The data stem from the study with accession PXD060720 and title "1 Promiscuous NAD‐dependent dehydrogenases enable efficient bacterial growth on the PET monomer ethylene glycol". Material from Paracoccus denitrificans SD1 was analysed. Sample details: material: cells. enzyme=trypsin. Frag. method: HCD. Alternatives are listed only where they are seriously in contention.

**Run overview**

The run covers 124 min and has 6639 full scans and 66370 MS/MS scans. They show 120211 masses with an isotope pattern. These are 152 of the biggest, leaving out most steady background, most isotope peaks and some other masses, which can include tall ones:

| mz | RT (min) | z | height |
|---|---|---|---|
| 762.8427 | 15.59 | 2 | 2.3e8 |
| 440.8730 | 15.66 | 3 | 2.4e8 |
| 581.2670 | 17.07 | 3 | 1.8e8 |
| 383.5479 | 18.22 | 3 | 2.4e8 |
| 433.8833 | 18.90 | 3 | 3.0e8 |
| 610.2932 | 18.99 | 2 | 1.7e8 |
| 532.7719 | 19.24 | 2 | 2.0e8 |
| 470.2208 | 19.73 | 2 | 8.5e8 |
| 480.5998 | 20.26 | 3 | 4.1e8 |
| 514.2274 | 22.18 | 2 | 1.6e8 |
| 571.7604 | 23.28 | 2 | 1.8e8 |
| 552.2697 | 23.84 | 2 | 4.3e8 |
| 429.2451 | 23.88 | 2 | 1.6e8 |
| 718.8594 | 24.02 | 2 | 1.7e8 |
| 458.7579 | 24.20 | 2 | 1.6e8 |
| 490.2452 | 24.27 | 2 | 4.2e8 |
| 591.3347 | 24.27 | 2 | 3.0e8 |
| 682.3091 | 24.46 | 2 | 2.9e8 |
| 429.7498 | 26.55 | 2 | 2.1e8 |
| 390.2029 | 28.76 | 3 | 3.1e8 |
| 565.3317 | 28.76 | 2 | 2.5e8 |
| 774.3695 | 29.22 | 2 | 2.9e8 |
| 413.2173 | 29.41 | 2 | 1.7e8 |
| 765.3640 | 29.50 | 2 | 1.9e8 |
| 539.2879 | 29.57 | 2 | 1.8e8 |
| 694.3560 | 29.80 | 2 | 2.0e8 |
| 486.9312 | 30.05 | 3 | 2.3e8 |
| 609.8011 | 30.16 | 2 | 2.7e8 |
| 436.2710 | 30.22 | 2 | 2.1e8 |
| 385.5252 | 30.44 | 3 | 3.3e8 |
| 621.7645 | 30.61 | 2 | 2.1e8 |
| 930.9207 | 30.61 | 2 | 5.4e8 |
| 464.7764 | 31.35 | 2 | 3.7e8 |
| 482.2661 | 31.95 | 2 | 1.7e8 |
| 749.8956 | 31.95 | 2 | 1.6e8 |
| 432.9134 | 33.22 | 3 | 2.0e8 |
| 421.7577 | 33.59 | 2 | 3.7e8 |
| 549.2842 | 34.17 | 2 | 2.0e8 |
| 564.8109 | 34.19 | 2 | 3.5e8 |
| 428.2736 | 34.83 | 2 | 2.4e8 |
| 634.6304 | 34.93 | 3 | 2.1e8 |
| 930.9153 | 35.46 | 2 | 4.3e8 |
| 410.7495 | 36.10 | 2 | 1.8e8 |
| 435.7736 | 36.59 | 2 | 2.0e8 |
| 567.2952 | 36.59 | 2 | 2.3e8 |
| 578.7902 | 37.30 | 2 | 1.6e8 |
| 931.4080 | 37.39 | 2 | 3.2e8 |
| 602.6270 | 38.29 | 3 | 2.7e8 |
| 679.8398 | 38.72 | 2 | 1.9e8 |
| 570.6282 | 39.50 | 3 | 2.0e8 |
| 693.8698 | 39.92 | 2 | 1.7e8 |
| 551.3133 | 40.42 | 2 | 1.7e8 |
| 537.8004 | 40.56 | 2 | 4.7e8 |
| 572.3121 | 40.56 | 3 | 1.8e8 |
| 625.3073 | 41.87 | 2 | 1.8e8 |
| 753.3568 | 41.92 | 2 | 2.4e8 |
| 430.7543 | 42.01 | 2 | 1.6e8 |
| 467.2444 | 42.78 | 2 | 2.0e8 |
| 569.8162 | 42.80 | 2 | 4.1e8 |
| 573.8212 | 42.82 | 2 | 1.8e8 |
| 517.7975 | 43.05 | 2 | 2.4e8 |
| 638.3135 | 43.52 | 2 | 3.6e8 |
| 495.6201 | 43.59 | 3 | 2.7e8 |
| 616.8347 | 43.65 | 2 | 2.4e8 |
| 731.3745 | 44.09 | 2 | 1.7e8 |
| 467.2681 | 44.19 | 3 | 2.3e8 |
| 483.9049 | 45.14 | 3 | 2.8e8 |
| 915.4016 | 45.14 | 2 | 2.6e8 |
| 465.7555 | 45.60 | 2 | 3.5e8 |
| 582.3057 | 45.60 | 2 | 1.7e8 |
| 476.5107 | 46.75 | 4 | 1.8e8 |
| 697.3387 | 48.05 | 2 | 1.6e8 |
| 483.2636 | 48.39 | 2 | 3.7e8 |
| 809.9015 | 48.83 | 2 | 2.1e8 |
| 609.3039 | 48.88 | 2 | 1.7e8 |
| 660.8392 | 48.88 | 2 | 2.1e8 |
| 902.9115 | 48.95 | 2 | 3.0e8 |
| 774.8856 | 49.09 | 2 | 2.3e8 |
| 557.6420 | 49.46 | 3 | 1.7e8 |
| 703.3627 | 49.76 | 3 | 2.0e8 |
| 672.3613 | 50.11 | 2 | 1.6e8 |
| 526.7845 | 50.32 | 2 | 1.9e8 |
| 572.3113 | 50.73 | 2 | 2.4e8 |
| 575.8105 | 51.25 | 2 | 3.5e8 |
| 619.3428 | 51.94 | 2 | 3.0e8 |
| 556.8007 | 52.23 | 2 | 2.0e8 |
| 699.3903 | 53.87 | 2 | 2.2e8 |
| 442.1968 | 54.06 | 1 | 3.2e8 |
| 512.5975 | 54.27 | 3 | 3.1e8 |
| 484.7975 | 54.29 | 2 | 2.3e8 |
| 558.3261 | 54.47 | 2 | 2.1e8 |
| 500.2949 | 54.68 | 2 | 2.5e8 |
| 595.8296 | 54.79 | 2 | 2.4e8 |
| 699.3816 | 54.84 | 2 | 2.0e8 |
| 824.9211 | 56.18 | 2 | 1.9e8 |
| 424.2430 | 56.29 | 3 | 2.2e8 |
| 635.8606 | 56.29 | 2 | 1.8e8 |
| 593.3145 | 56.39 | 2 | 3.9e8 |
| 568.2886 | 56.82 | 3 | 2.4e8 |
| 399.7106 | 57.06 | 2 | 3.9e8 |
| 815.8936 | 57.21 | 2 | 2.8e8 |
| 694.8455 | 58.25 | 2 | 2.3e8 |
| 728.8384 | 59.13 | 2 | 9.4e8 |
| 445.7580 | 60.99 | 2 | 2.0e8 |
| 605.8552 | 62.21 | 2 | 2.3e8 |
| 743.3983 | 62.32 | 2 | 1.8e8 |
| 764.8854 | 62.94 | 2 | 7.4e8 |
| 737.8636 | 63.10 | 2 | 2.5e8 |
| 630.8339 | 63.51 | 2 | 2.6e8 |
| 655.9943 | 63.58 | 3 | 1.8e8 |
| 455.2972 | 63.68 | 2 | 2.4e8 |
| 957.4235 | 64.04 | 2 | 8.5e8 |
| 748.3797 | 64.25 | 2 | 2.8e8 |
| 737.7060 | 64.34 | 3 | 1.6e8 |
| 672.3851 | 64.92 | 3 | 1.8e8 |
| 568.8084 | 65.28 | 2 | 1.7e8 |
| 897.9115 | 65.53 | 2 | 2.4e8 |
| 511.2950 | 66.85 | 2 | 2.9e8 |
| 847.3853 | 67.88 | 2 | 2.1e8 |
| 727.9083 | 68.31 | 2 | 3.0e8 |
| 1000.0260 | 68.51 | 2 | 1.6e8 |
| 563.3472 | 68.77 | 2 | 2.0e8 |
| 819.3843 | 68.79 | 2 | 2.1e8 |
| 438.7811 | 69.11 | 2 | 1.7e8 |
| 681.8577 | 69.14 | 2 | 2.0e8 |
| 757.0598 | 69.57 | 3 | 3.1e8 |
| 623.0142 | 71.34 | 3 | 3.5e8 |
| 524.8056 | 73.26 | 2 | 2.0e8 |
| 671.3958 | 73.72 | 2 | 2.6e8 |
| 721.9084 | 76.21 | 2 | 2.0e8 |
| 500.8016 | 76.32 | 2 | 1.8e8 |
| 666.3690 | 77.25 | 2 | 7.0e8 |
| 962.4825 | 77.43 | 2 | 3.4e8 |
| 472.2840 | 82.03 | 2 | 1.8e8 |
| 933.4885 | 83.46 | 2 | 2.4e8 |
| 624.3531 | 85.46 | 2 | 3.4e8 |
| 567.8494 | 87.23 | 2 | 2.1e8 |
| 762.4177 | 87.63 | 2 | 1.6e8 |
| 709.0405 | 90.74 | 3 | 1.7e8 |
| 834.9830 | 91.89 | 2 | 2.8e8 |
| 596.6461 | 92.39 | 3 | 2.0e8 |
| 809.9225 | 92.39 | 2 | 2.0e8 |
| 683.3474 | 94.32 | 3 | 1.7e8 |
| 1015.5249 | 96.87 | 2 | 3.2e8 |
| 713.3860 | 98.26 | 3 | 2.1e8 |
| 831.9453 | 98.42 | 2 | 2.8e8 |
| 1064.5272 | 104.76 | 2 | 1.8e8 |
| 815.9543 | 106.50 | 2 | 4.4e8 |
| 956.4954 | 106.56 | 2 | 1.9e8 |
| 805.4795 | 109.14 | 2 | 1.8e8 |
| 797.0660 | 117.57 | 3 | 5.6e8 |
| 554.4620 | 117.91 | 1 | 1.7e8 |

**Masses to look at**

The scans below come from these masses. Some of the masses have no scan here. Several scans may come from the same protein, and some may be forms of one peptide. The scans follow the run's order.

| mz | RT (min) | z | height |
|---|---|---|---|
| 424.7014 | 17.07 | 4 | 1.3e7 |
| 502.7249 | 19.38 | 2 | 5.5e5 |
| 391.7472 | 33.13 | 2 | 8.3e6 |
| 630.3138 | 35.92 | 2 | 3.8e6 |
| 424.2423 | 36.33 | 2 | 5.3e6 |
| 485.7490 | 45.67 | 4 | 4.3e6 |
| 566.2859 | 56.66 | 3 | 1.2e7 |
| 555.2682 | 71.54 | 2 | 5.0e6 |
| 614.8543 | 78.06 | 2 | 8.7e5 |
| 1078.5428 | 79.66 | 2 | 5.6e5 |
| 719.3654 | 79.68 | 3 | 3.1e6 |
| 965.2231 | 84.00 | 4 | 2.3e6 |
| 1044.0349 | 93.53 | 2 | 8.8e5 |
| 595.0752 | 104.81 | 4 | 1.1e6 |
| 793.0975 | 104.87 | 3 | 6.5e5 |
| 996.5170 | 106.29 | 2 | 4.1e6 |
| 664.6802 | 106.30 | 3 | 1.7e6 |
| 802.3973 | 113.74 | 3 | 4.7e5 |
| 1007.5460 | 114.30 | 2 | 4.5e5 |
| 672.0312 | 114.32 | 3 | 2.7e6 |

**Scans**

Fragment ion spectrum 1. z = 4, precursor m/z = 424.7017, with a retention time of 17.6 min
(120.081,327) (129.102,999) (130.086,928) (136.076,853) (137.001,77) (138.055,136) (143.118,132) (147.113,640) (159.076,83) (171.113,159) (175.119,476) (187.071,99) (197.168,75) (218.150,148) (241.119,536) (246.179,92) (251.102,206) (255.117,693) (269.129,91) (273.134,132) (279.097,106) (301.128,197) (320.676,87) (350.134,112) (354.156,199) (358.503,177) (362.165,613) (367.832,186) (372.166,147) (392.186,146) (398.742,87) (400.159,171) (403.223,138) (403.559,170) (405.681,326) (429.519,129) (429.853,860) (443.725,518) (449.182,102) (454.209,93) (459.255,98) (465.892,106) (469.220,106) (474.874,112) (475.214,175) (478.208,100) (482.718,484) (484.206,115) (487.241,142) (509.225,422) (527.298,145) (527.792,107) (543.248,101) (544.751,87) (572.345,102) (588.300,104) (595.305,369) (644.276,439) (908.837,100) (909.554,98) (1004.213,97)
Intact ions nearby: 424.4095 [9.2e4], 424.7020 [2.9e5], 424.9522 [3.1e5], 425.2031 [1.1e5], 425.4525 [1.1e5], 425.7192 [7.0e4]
Marked peaks: none made
Leading candidate: no peptide assigned

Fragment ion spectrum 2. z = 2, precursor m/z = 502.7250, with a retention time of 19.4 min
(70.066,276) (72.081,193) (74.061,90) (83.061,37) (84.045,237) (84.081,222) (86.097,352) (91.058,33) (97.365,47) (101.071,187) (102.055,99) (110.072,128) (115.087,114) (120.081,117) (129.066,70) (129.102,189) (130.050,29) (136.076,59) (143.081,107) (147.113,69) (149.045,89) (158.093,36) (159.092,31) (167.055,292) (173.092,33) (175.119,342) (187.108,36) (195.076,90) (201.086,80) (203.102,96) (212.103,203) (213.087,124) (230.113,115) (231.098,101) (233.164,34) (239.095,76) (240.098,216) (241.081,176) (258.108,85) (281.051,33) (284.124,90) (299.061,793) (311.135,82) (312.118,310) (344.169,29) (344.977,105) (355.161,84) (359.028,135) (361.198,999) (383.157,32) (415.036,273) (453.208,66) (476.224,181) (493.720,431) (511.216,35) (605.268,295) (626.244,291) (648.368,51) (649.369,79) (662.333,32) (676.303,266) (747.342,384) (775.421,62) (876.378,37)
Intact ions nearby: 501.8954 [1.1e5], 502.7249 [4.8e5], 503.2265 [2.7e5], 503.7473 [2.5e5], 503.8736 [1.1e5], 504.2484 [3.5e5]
Marked peaks: {"84.045": "imm E-H2O", "101.071": "a1", "102.055": "imm E", "115.087": "int AA-CO", "143.081": "int AA", "158.093": "y1-NH3", "159.092": "imm W", "173.092": "int EA-CO", "175.119": "y1", "201.086": "int EA", "230.113": "a2", "240.098": "b2-H2O", "241.081": "b2-NH3", "258.108": "b2", "311.135": "b3-H2O", "312.118": "b3-NH3", "344.169": "y2-NH3", "361.198": "y2", "383.157": "b4-NH3", "476.224": "y3", "493.720": "p-H2O 2+", "511.216": "b5-H2O", "605.268": "y4", "626.244": "b6-H2O", "676.303": "y5", "747.342": "y6", "876.378": "y7"}
Leading candidate: QEAAEDWR [99%]

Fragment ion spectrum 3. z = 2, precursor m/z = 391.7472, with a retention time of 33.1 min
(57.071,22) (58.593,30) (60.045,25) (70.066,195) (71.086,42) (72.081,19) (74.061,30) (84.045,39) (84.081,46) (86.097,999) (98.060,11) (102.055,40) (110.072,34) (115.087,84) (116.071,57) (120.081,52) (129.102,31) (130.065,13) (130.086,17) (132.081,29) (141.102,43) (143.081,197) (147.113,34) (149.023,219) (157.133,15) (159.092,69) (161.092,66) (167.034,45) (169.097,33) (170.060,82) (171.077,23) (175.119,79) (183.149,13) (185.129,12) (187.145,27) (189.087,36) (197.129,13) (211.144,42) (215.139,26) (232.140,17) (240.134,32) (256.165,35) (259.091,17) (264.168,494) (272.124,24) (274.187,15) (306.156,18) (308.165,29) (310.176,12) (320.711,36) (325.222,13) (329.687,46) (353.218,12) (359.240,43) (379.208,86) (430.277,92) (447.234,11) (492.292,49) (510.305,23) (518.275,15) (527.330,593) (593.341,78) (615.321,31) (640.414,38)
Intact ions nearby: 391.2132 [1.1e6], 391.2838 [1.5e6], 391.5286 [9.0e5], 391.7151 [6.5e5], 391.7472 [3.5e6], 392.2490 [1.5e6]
Marked peaks: {"70.066": "imm P", "86.097": "imm L/I", "115.087": "a2", "141.102": "int PA-CO", "143.081": "b2", "157.133": "int AL-CO", "169.097": "int PA", "175.119": "y1", "183.149": "int LP-CO", "185.129": "int AL", "211.144": "int LP", "240.134": "int PAA", "256.165": "b3", "264.168": "y5 2+", "320.711": "y6 2+", "325.222": "a4", "353.218": "b4", "359.240": "y3", "430.277": "y4", "510.305": "y5-NH3", "527.330": "y5", "640.414": "y6"}
Leading candidate: AALPAAIR [98%]

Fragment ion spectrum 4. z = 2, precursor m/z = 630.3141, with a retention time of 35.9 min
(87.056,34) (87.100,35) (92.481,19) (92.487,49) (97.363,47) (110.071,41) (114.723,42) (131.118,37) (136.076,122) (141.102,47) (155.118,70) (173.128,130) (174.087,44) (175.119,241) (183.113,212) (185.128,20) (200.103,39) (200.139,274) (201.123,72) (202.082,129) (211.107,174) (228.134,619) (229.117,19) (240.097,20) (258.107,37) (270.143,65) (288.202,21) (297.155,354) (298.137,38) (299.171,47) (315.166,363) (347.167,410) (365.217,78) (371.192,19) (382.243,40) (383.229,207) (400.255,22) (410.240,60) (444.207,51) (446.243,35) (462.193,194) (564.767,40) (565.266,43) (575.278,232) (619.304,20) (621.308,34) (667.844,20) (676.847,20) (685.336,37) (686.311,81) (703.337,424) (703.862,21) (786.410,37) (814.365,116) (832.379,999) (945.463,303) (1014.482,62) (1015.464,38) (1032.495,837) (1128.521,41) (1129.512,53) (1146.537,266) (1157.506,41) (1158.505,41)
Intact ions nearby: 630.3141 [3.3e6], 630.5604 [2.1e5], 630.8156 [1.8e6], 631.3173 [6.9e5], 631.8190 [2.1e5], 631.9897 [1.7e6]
Marked peaks: {"87.056": "imm N", "173.128": "int SI-CO", "174.087": "int NS-CO", "175.119": "y1", "183.113": "int SI-H2O", "200.139": "a2", "201.123": "int SI", "202.082": "int NS", "211.107": "b2-NH3", "228.134": "b2", "229.117": "int LD", "240.097": "int EQ-H2O", "258.107": "int EQ", "297.155": "b3-H2O", "298.137": "b3-NH3", "315.166": "b3", "347.167": "y3", "371.192": "int IEQ", "410.240": "b4-H2O", "444.207": "int NSIE", "462.193": "y4", "564.767": "y10-H2O 2+", "565.266": "y10-H2O 2+ isotope", "575.278": "y5", "621.308": "p-H2O 2+", "686.311": "y6-NH3", "703.337": "y6", "814.365": "y7-H2O", "832.379": "y7", "945.463": "y8", "1014.482": "y9-H2O", "1015.464": "y9-NH3", "1032.495": "y9", "1128.521": "y10-H2O", "1129.512": "y10-NH3", "1146.537": "y10"}
Leading candidate: INSIEQLDGDR [99%]

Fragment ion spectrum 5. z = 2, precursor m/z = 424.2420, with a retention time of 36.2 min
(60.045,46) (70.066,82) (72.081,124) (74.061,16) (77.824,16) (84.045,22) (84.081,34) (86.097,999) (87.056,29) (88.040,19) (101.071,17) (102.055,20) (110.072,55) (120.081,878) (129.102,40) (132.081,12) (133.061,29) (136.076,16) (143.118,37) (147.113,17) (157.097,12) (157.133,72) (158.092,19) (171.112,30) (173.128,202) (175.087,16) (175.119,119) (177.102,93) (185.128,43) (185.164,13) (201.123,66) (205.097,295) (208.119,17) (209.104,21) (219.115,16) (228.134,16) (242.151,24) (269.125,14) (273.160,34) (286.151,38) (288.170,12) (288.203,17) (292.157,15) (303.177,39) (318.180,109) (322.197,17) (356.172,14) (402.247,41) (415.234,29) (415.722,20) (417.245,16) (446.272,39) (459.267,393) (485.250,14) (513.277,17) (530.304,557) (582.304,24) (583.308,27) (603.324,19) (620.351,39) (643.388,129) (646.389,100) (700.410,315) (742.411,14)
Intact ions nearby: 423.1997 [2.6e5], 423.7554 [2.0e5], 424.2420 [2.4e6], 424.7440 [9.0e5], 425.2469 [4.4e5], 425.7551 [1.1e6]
Marked peaks: {"72.081": "imm V", "84.045": "imm Q-NH3", "86.097": "imm L/I", "101.071": "imm Q", "120.081": "imm F", "129.102": "int GV-CO", "143.118": "int GL-CO", "157.097": "int GV", "157.133": "int LA-CO", "158.092": "y1-NH3", "171.112": "int GL", "175.119": "y1", "177.102": "a2", "185.128": "int LA", "205.097": "b2", "228.134": "int VQ", "242.151": "int GLA", "286.151": "y2-NH3", "303.177": "y2", "318.180": "b3", "322.197": "y6 2+", "402.247": "y3", "415.234": "p-H2O 2+", "459.267": "y4", "513.277": "y5-NH3", "530.304": "y5", "643.388": "y6", "700.410": "y7"}
Leading candidate: FGLAGVQR [99%]

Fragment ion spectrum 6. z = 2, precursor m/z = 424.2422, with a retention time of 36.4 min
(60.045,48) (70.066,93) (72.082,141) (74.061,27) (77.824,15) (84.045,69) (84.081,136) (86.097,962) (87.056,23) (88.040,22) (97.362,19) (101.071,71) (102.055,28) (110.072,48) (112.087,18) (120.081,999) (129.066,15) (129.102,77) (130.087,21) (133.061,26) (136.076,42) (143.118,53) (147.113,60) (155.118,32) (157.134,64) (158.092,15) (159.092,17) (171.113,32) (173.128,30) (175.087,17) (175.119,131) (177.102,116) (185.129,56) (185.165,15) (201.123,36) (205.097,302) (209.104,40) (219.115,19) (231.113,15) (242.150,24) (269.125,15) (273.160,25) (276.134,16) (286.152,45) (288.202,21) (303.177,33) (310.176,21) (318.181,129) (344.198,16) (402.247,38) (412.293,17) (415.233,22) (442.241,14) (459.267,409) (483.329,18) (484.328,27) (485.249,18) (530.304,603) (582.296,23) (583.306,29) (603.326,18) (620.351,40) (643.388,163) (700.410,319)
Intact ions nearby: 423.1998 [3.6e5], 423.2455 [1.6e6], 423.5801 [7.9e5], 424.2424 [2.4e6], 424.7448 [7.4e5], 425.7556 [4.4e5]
The same precursor as scan 5 and at about the same time. The peaks in common include scan 5's b3, y1, y2, y3, y4, y5, y6 and y7.
Marked peaks: {"72.082": "imm V", "84.045": "imm Q-NH3", "86.097": "imm L/I", "101.071": "imm Q", "112.087": "imm R-NH3", "120.081": "imm F", "129.066": "int AG", "143.118": "int GL-CO", "157.134": "int LA-CO", "158.092": "y1-NH3", "171.113": "int GL", "175.119": "y1", "177.102": "a2", "185.129": "int LA", "205.097": "b2", "242.150": "int GLA", "286.152": "y2-NH3", "303.177": "y2", "318.181": "b3", "402.247": "y3", "415.233": "p-H2O 2+", "442.241": "y4-NH3", "459.267": "y4", "530.304": "y5", "643.388": "y6", "700.410": "y7"}
Leading candidate: FGLAGVQR [99%]

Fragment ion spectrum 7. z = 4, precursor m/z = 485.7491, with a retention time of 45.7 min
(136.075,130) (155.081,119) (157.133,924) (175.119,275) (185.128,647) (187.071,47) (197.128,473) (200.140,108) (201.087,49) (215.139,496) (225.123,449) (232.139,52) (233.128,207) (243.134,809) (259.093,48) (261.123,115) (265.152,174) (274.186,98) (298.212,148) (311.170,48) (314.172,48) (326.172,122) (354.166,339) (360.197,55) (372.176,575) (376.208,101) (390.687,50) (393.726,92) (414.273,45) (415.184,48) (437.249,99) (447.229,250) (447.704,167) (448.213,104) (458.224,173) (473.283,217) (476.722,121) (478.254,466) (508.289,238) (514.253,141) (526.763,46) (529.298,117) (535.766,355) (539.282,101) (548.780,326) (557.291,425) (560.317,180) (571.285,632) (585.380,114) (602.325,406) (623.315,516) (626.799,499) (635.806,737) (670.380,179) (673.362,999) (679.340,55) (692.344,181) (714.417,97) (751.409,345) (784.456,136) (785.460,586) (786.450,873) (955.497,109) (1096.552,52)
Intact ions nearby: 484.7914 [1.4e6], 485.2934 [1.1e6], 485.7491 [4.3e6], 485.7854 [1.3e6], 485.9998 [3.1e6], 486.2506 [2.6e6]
Marked peaks: none made
Leading candidate: not identified
A peptide near this m/z would explain some peaks: ALIAELQGR/2 at m/z 485.79, with y1 175.119, b2 185.128, y2 232.139, b3 298.212, y3 360.197, y4 473.283, y5 602.325, y6 673.362, y7 786.450

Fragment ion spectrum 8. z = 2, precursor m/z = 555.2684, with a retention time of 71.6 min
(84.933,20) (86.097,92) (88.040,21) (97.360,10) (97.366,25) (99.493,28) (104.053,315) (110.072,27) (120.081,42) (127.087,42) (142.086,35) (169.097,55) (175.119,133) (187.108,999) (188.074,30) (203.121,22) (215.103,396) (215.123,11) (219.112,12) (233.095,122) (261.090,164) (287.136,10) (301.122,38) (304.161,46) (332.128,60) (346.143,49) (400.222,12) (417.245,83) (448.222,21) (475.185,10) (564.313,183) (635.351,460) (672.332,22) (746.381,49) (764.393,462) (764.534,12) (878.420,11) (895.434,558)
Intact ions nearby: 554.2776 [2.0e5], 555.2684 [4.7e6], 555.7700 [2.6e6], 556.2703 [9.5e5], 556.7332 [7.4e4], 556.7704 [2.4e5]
Marked peaks: {"86.097": "imm L/I", "88.040": "a1", "104.053": "imm M", "120.081": "imm F", "175.119": "y1", "187.108": "a2", "215.103": "b2", "219.112": "int AF", "233.095": "int ME-CO", "261.090": "int ME", "287.136": "y2-NH3", "304.161": "y2", "332.128": "int MEA", "346.143": "b3", "400.222": "y3-NH3", "417.245": "y3", "448.222": "y7 2+", "475.185": "b4", "564.313": "y4", "635.351": "y5", "746.381": "y6-H2O", "764.393": "y6", "895.434": "y7"}
Leading candidate: DVMEAFLER [99%]

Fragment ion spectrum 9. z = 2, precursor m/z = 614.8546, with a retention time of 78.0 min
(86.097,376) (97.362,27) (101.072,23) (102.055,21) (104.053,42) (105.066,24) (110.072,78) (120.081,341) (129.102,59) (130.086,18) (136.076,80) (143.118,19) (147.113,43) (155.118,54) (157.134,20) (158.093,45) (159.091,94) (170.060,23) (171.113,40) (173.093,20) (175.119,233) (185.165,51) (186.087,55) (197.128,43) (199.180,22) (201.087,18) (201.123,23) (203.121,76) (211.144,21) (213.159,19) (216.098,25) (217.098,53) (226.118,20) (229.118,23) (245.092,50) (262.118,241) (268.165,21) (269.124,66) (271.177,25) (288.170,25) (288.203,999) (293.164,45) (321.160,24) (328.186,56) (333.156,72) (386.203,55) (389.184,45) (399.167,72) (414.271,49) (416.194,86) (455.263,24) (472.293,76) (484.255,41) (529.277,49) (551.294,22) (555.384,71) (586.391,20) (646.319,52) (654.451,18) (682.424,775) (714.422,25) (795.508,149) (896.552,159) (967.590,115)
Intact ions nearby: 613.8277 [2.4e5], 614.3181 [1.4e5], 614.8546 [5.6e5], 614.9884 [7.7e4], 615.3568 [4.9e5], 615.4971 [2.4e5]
Marked peaks: {"86.097": "imm L/I", "120.081": "imm F", "158.093": "y1-NH3", "173.093": "int AT", "175.119": "y1", "186.087": "int NA", "201.123": "int SL", "211.144": "int LP", "245.092": "b2-NH3", "262.118": "b2", "271.177": "y2-NH3", "288.203": "y2", "333.156": "b3", "416.194": "b4-H2O", "455.263": "y4-NH3", "472.293": "y4", "529.277": "b5-H2O", "682.424": "y6", "795.508": "y7", "896.552": "y8", "967.590": "y9"}
Leading candidate: FNATLPLPSLR [99%]

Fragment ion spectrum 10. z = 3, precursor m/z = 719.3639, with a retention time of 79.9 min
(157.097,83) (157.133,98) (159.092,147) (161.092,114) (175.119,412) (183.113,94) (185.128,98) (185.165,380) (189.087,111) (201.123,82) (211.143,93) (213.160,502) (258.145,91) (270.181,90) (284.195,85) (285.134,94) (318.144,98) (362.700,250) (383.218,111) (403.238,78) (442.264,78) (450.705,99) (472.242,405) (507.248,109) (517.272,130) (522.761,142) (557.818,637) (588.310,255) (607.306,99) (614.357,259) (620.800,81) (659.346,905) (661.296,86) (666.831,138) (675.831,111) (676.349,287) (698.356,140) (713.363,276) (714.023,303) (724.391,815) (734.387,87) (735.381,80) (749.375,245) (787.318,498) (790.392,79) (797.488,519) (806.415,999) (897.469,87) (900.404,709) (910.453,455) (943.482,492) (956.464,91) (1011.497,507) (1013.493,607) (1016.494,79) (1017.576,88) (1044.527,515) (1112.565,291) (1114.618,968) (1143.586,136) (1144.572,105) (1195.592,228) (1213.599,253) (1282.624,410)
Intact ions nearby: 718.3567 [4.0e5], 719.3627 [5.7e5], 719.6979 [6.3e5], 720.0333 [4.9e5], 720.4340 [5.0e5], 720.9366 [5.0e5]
Marked peaks: {"157.133": "int AL-CO", "175.119": "y1", "183.113": "int VT-H2O", "185.128": "int AL", "185.165": "int LV-CO", "201.123": "int VT", "213.160": "int LV", "285.134": "int HF", "450.705": "b8 2+", "472.242": "y9 2+", "507.248": "b9 2+", "517.272": "y5", "522.761": "y10 2+", "588.310": "y6", "607.306": "b11 2+", "659.346": "y7", "666.831": "b12-H2O 2+", "675.831": "b12 2+", "676.349": "y19 3+", "713.363": "p-H2O 3+", "749.375": "b13 2+", "787.318": "b7", "806.415": "y8", "900.404": "b8", "943.482": "y9", "1013.493": "b9", "1044.527": "y10", "1112.565": "b10", "1143.586": "y11", "1195.592": "b11-H2O", "1213.599": "b11"}
Leading candidate: EREDDAALLVTHFAAEAAAR [99%]
Likely co-fragmented peptide: TSMTGVLAIGDVTGEPMLAHR/3 at m/z 719.37, with b2 189.087, y6 724.391, y8 910.453, y9 1011.497, y12 1282.624

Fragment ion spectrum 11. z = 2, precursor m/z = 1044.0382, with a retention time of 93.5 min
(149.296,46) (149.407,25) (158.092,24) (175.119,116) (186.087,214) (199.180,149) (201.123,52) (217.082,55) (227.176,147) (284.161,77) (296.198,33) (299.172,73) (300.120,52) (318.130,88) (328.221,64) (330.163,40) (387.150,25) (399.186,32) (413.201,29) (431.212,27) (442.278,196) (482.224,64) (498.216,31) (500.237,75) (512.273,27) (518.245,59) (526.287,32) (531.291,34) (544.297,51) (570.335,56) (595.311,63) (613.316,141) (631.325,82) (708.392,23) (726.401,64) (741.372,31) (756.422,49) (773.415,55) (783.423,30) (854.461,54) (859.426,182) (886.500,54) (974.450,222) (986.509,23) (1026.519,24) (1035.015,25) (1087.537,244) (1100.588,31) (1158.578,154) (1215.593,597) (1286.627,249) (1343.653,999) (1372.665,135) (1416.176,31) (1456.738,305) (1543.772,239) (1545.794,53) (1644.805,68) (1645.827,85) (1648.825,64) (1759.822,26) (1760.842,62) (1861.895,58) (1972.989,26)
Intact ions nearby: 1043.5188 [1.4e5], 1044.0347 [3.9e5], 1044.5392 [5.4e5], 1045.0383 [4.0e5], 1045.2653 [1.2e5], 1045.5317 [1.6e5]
Marked peaks: {"158.092": "y1-NH3", "175.119": "y1", "186.087": "int QG", "199.180": "a2", "201.123": "int SL", "217.082": "int TD", "227.176": "b2", "299.172": "int LGAG", "300.120": "int TDT-H2O", "318.130": "int TDT", "328.221": "b3", "330.163": "int LTD", "431.212": "int LTDT", "442.278": "y4", "526.287": "b5-H2O", "544.297": "b5", "570.335": "y5", "613.316": "b6-H2O", "631.325": "b6", "726.401": "b7-H2O", "756.422": "y6", "783.423": "b8-H2O", "854.461": "b9-H2O", "859.426": "y7", "974.450": "y8", "1035.015": "p-H2O 2+", "1087.537": "y9", "1158.578": "y10", "1215.593": "y11", "1286.627": "y12", "1343.653": "y13", "1456.738": "y14", "1543.772": "y15", "1644.805": "y16", "1759.822": "y17"}
Leading candidate: LLTDTSLGAGALDCWQGPLR [90%]

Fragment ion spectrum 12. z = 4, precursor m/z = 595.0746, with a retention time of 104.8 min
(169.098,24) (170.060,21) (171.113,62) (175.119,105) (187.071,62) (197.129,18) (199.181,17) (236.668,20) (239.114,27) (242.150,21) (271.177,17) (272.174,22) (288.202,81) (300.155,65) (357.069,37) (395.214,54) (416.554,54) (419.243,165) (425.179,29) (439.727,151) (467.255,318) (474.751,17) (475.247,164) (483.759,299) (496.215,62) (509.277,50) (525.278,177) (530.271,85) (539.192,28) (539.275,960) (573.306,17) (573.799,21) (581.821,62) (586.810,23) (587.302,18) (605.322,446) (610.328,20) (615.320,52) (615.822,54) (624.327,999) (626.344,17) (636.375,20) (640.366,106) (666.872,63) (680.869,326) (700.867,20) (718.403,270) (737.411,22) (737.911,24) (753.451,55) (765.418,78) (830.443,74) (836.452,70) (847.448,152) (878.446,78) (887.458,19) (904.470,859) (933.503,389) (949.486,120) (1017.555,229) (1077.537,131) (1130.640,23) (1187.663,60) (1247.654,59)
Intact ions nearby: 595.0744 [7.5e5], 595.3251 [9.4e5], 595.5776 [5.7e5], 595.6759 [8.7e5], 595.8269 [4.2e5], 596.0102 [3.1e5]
Marked peaks: {"171.113": "int IG", "175.119": "y1", "187.071": "int AD", "239.114": "b2", "242.150": "int QI", "271.177": "y2-NH3", "288.202": "y2", "300.155": "int LGE", "395.214": "b3", "416.554": "b12 3+", "419.243": "y3", "439.727": "b8 2+", "475.247": "b9 2+", "509.277": "y8 2+", "530.271": "b10-H2O 2+", "539.275": "b10 2+", "586.810": "b11-H2O 2+", "587.302": "b11-NH3 2+", "605.322": "y4", "615.320": "b12-H2O 2+", "615.822": "b12-H2O 2+ isotope", "624.327": "b12 2+", "680.869": "b13 2+", "718.403": "y5", "737.411": "b14 2+", "737.911": "b14 2+ isotope", "830.443": "b16 2+", "847.448": "y6", "878.446": "b8", "904.470": "y7", "949.486": "b9", "1017.555": "y8", "1077.537": "b10", "1130.640": "y9", "1187.663": "y10", "1247.654": "b12"}
Leading candidate: THRPLSADAQIGLLGELWMLR [99%]

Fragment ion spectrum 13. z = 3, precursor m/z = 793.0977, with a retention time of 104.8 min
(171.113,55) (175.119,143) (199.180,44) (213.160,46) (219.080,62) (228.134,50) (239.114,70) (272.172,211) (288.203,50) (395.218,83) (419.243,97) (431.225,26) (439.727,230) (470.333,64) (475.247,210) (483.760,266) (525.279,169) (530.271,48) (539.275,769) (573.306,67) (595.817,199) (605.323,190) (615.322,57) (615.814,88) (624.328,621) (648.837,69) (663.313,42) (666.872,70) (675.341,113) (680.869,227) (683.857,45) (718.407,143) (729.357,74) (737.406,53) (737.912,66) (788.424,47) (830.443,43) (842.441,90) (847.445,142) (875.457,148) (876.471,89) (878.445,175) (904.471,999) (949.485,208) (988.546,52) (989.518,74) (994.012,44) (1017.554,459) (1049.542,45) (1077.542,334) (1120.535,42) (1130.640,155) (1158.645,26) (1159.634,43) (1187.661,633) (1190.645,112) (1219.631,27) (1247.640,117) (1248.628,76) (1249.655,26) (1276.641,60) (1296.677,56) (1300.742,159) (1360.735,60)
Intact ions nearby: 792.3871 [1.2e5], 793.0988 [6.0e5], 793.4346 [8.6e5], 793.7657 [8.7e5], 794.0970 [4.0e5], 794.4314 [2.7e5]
The same neutral mass as scan 12, at another charge and at about the same time. The peaks in common include that scan's y3, y4, y5, y6, y7, y8, y9 and y10.
Marked peaks: {"171.113": "int IG", "175.119": "y1", "239.114": "b2", "288.203": "y2", "395.218": "b3", "419.243": "y3", "439.727": "b8 2+", "475.247": "b9 2+", "530.271": "b10-H2O 2+", "539.275": "b10 2+", "595.817": "b11 2+", "605.323": "y4", "615.322": "b12-H2O 2+", "615.814": "b12-NH3 2+", "624.328": "b12 2+", "680.869": "b13 2+", "718.407": "y5", "737.406": "b14 2+", "737.912": "b14 2+ isotope", "830.443": "b16 2+", "847.445": "y6", "878.445": "b8", "904.471": "y7", "949.485": "b9", "1017.554": "y8", "1049.542": "a10", "1077.542": "b10", "1130.640": "y9", "1187.661": "y10", "1247.640": "b12", "1300.742": "y11", "1360.735": "b13"}
Leading candidate: THRPLSADAQIGLLGELWMLR [99%]

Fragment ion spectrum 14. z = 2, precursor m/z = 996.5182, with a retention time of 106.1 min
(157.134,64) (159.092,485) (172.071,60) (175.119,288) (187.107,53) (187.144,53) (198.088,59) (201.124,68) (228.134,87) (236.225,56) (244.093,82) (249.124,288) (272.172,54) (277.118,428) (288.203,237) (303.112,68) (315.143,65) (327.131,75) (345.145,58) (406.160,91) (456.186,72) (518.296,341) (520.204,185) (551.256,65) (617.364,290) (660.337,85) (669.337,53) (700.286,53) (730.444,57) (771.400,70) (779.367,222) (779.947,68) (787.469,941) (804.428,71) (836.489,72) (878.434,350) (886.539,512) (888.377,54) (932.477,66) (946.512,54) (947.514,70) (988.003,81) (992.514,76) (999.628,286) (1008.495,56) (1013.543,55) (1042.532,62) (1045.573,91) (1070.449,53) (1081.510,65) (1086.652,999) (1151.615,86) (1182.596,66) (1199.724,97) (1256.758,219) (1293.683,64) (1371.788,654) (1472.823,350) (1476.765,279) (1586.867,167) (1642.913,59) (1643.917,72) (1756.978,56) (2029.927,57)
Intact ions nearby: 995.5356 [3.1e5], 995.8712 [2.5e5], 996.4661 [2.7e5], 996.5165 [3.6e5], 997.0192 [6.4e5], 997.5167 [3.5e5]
Marked peaks: {"175.119": "y1", "201.124": "int IS", "244.093": "int EN", "249.124": "a2", "277.118": "b2", "288.203": "y2", "406.160": "b3", "518.296": "y4", "520.204": "b4", "617.364": "y5", "730.444": "y6", "787.469": "y7", "886.539": "y8", "888.377": "b8-H2O", "988.003": "p-NH3 2+", "999.628": "y9", "1086.652": "y10", "1199.724": "y11", "1256.758": "y12", "1371.788": "y13", "1472.823": "y14", "1586.867": "y15"}
Leading candidate: FEENTDGISLVGLVTELR [99%]

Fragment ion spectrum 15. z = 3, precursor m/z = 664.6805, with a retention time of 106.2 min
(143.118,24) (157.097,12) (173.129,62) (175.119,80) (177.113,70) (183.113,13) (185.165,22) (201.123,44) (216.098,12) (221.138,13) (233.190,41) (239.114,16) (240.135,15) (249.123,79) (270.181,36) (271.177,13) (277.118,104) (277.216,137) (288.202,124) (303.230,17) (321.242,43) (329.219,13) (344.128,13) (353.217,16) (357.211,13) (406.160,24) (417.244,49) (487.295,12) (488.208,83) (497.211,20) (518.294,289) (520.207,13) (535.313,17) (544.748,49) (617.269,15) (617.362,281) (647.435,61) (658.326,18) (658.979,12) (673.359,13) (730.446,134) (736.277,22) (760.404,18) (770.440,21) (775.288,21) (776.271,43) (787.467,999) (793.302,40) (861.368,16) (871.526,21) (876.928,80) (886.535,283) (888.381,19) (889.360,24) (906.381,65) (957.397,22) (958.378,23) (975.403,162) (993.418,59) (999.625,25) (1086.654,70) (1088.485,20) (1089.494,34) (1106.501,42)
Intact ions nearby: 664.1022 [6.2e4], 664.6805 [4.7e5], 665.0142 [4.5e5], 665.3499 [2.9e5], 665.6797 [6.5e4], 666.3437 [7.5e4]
The same neutral mass as scan 14, at another charge and at about the same time. Shared peaks include scan 14's y2, y4, y5, y6, y7, y8, y9 and y10.
Marked peaks: {"157.097": "int VG", "173.129": "int IS-CO", "175.119": "y1", "183.113": "int IS-H2O", "201.123": "int IS", "216.098": "int NT", "249.123": "a2", "270.181": "int LVG", "271.177": "y2-NH3", "277.118": "b2", "288.202": "y2", "357.211": "y6-NH3 2+", "406.160": "b3", "417.244": "y3", "518.294": "y4", "520.207": "b4", "535.313": "y10-NH3 2+", "617.362": "y5", "730.446": "y6", "736.277": "b6", "770.440": "y7-NH3", "775.288": "b7-H2O", "776.271": "b7-NH3", "787.467": "y7", "793.302": "b7", "886.535": "y8", "888.381": "b8-H2O", "889.360": "b8-NH3", "906.381": "b8", "975.403": "b9-H2O", "993.418": "b9", "999.625": "y9", "1086.654": "y10", "1088.485": "b10-H2O", "1106.501": "b10"}
Leading candidate: FEENTDGISLVGLVTELR [99%]

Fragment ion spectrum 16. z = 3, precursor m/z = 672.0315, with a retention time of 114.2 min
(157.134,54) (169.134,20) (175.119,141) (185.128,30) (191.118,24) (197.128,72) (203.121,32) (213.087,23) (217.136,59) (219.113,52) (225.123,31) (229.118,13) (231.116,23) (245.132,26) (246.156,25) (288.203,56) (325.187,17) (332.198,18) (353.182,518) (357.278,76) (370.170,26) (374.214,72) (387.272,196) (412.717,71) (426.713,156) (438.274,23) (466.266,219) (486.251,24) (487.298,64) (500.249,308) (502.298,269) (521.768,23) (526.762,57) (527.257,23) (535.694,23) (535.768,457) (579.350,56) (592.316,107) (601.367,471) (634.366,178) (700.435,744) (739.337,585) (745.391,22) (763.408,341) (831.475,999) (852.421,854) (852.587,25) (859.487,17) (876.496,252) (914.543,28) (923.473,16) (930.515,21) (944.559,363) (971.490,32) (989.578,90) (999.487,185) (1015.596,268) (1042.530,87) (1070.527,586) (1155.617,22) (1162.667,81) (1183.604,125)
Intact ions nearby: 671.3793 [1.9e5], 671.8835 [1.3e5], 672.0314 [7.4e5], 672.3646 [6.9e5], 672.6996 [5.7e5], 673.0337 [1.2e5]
Marked peaks: {"157.134": "int AI-CO", "175.119": "y1", "185.128": "int AI", "191.118": "int FA-CO", "203.121": "int MV-CO", "213.087": "int PD", "217.136": "int IM-CO", "219.113": "int FA", "229.118": "int DI", "231.116": "int MV", "245.132": "int IM", "288.203": "y2", "332.198": "int IFA", "370.170": "b7 2+", "387.272": "y3", "426.713": "b8 2+", "500.249": "b9 2+", "502.298": "y4", "526.762": "b10-H2O 2+", "527.257": "b5", "535.768": "b10 2+", "601.367": "y5", "700.435": "y6", "739.337": "b7", "831.475": "y7", "852.421": "b8", "944.559": "y8", "971.490": "a9", "999.487": "b9", "1015.596": "y9", "1042.530": "a10", "1070.527": "b10", "1155.617": "a11", "1162.667": "y10", "1183.604": "b11"}
Leading candidate: RPEGSPDIFAIMVVDVLR [99%]

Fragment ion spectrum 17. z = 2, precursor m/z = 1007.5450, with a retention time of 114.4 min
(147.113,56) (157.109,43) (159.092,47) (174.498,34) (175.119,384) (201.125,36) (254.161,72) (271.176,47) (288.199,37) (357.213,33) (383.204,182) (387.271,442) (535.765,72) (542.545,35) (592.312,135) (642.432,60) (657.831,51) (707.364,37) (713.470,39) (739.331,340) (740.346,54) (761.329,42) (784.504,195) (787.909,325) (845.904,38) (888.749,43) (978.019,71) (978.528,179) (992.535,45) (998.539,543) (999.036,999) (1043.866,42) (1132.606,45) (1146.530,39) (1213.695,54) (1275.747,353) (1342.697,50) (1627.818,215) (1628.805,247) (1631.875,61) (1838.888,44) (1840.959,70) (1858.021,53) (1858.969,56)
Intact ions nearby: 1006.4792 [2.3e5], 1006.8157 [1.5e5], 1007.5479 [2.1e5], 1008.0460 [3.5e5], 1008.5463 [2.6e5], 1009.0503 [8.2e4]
The same neutral mass as scan 16, in a different charge state and at about the same time. Recurring here: that scan's b7, b10 2+, y1, y2 and y3.
Marked peaks: {"157.109": "y1-H2O", "175.119": "y1", "254.161": "b2", "271.176": "y2-NH3", "288.199": "y2", "383.204": "b3", "387.271": "y3", "535.765": "b10 2+", "592.312": "b11 2+", "657.831": "b12 2+", "707.364": "b13 2+", "739.331": "b7", "998.539": "p-H2O 2+", "999.036": "p-NH3 2+", "1275.747": "y11", "1627.818": "b15", "1631.875": "y15", "1840.959": "y17-NH3"}
Leading candidate: RPEGSPDIFAIMVVDVLR [99%]

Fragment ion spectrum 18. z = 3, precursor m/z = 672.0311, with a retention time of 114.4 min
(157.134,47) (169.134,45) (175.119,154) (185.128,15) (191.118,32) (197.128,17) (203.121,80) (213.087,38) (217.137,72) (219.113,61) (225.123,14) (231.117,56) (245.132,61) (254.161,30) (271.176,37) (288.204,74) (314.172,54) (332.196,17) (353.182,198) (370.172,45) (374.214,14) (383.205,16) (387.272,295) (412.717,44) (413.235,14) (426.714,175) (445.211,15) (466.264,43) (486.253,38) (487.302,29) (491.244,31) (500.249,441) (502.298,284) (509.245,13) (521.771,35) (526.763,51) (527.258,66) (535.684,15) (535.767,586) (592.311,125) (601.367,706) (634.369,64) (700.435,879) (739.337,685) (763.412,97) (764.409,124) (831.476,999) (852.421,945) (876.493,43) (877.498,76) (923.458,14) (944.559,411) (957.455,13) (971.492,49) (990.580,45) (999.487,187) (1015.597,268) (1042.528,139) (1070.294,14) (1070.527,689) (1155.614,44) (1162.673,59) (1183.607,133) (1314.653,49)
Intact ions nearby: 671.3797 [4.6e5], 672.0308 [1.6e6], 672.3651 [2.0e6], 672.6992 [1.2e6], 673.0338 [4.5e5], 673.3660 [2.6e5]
The same precursor as scan 16 and at about the same time. Recurring here: that scan's y3, y4, y5, y6, y7, y8, y9 and y10.
Marked peaks: {"157.134": "int AI-CO", "175.119": "y1", "185.128": "int AI", "191.118": "int FA-CO", "203.121": "int MV-CO", "213.087": "int PD", "217.137": "int IM-CO", "219.113": "int FA", "231.117": "int MV", "245.132": "int IM", "254.161": "b2", "271.176": "y2-NH3", "288.204": "y2", "314.172": "int VVD", "332.196": "int IFA", "370.172": "b7 2+", "383.205": "b3", "387.272": "y3", "426.714": "b8 2+", "445.211": "int MVVD", "491.244": "b9-H2O 2+", "500.249": "b9 2+", "502.298": "y4", "509.245": "b5-H2O", "526.763": "b10-H2O 2+", "527.258": "b5", "535.767": "b10 2+", "592.311": "b11 2+", "601.367": "y5", "700.435": "y6", "739.337": "b7", "831.476": "y7", "852.421": "b8", "944.559": "y8", "971.492": "a9", "999.487": "b9", "1015.597": "y9", "1042.528": "a10", "1070.527": "b10", "1155.614": "a11", "1162.673": "y10", "1183.607": "b11", "1314.653": "b12"}
Leading candidate: RPEGSPDIFAIMVVDVLR [99%]

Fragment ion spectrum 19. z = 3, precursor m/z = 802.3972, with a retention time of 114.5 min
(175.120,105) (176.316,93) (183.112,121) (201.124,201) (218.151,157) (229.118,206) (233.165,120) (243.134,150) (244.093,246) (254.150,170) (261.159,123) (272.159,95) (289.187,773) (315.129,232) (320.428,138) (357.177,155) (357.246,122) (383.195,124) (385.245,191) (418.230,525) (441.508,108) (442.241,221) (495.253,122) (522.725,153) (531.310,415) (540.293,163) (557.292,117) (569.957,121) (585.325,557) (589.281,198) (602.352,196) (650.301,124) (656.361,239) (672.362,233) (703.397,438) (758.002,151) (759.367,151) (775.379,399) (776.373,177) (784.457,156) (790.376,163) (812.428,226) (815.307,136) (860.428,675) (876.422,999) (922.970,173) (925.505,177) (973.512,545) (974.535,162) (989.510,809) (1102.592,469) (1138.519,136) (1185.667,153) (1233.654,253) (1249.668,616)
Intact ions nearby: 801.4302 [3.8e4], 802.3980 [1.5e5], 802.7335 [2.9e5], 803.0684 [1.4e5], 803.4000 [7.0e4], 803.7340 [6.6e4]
Marked peaks: none made
Leading candidate: no peptide assigned

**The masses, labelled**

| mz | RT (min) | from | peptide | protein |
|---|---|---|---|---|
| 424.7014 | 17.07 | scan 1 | unassigned | - |
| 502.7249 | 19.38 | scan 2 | QEAAEDWR | PD-(D/E)XK motif protein (A1B3T7) |
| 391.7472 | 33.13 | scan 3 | AALPAAIR | PD-(D/E)XK motif protein (A1B3T7) |
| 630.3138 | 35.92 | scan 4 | INSIEQLDGDR | PD-(D/E)XK motif protein (A1B3T7) |
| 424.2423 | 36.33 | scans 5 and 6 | FGLAGVQR | PD-(D/E)XK motif protein (A1B3T7) |
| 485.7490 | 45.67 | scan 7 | unassigned | - |
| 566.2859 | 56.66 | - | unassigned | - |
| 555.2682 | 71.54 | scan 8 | DVMEAFLER | PD-(D/E)XK motif protein (A1B3T7) |
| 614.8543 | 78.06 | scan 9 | FNATLPLPSLR | Two component, sigma54 specific, transcriptional regulator, Fis family (A1BB24) |
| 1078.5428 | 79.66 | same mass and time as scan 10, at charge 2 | EREDDAALLVTHFAAEAAAR | Two component, sigma54 specific, transcriptional regulator, Fis family (A1BB24) |
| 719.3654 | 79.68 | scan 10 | EREDDAALLVTHFAAEAAAR | Two component, sigma54 specific, transcriptional regulator, Fis family (A1BB24) |
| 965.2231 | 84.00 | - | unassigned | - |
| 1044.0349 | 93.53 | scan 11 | LLTDTSLGAGALDCWQGPLR | PD-(D/E)XK motif protein (A1B3T7) |
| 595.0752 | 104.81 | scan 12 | THRPLSADAQIGLLGELWMLR | PD-(D/E)XK motif protein (A1B3T7) |
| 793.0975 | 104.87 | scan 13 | THRPLSADAQIGLLGELWMLR | PD-(D/E)XK motif protein (A1B3T7) |
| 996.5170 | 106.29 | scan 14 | FEENTDGISLVGLVTELR | PD-(D/E)XK motif protein (A1B3T7) |
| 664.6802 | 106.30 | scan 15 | FEENTDGISLVGLVTELR | PD-(D/E)XK motif protein (A1B3T7) |
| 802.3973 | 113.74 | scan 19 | unassigned | - |
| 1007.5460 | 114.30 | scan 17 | RPEGSPDIFAIMVVDVLR | PD-(D/E)XK motif protein (A1B3T7) |
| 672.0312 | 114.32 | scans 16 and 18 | RPEGSPDIFAIMVVDVLR | PD-(D/E)XK motif protein (A1B3T7) |

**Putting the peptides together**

- Scans 2, 3, 4, 5, 6, 8, 11, 12, 13, 14, 15, 16, 17 and 18: 9 peptides of PD-(D/E)XK motif protein (Pden_2089, A1B3T7). These scans cover residues 19-26, 94-111, 123-131, 142-182, 209-219, 229-246, 249-256 and 299-306 of its 334 residues.
- Scans 9 and 10: 2 peptides of Two component, sigma54 specific, transcriptional regulator, Fis family (Pden_4657, A1BB24). These scans cover residues 289-319 of its 423 residues.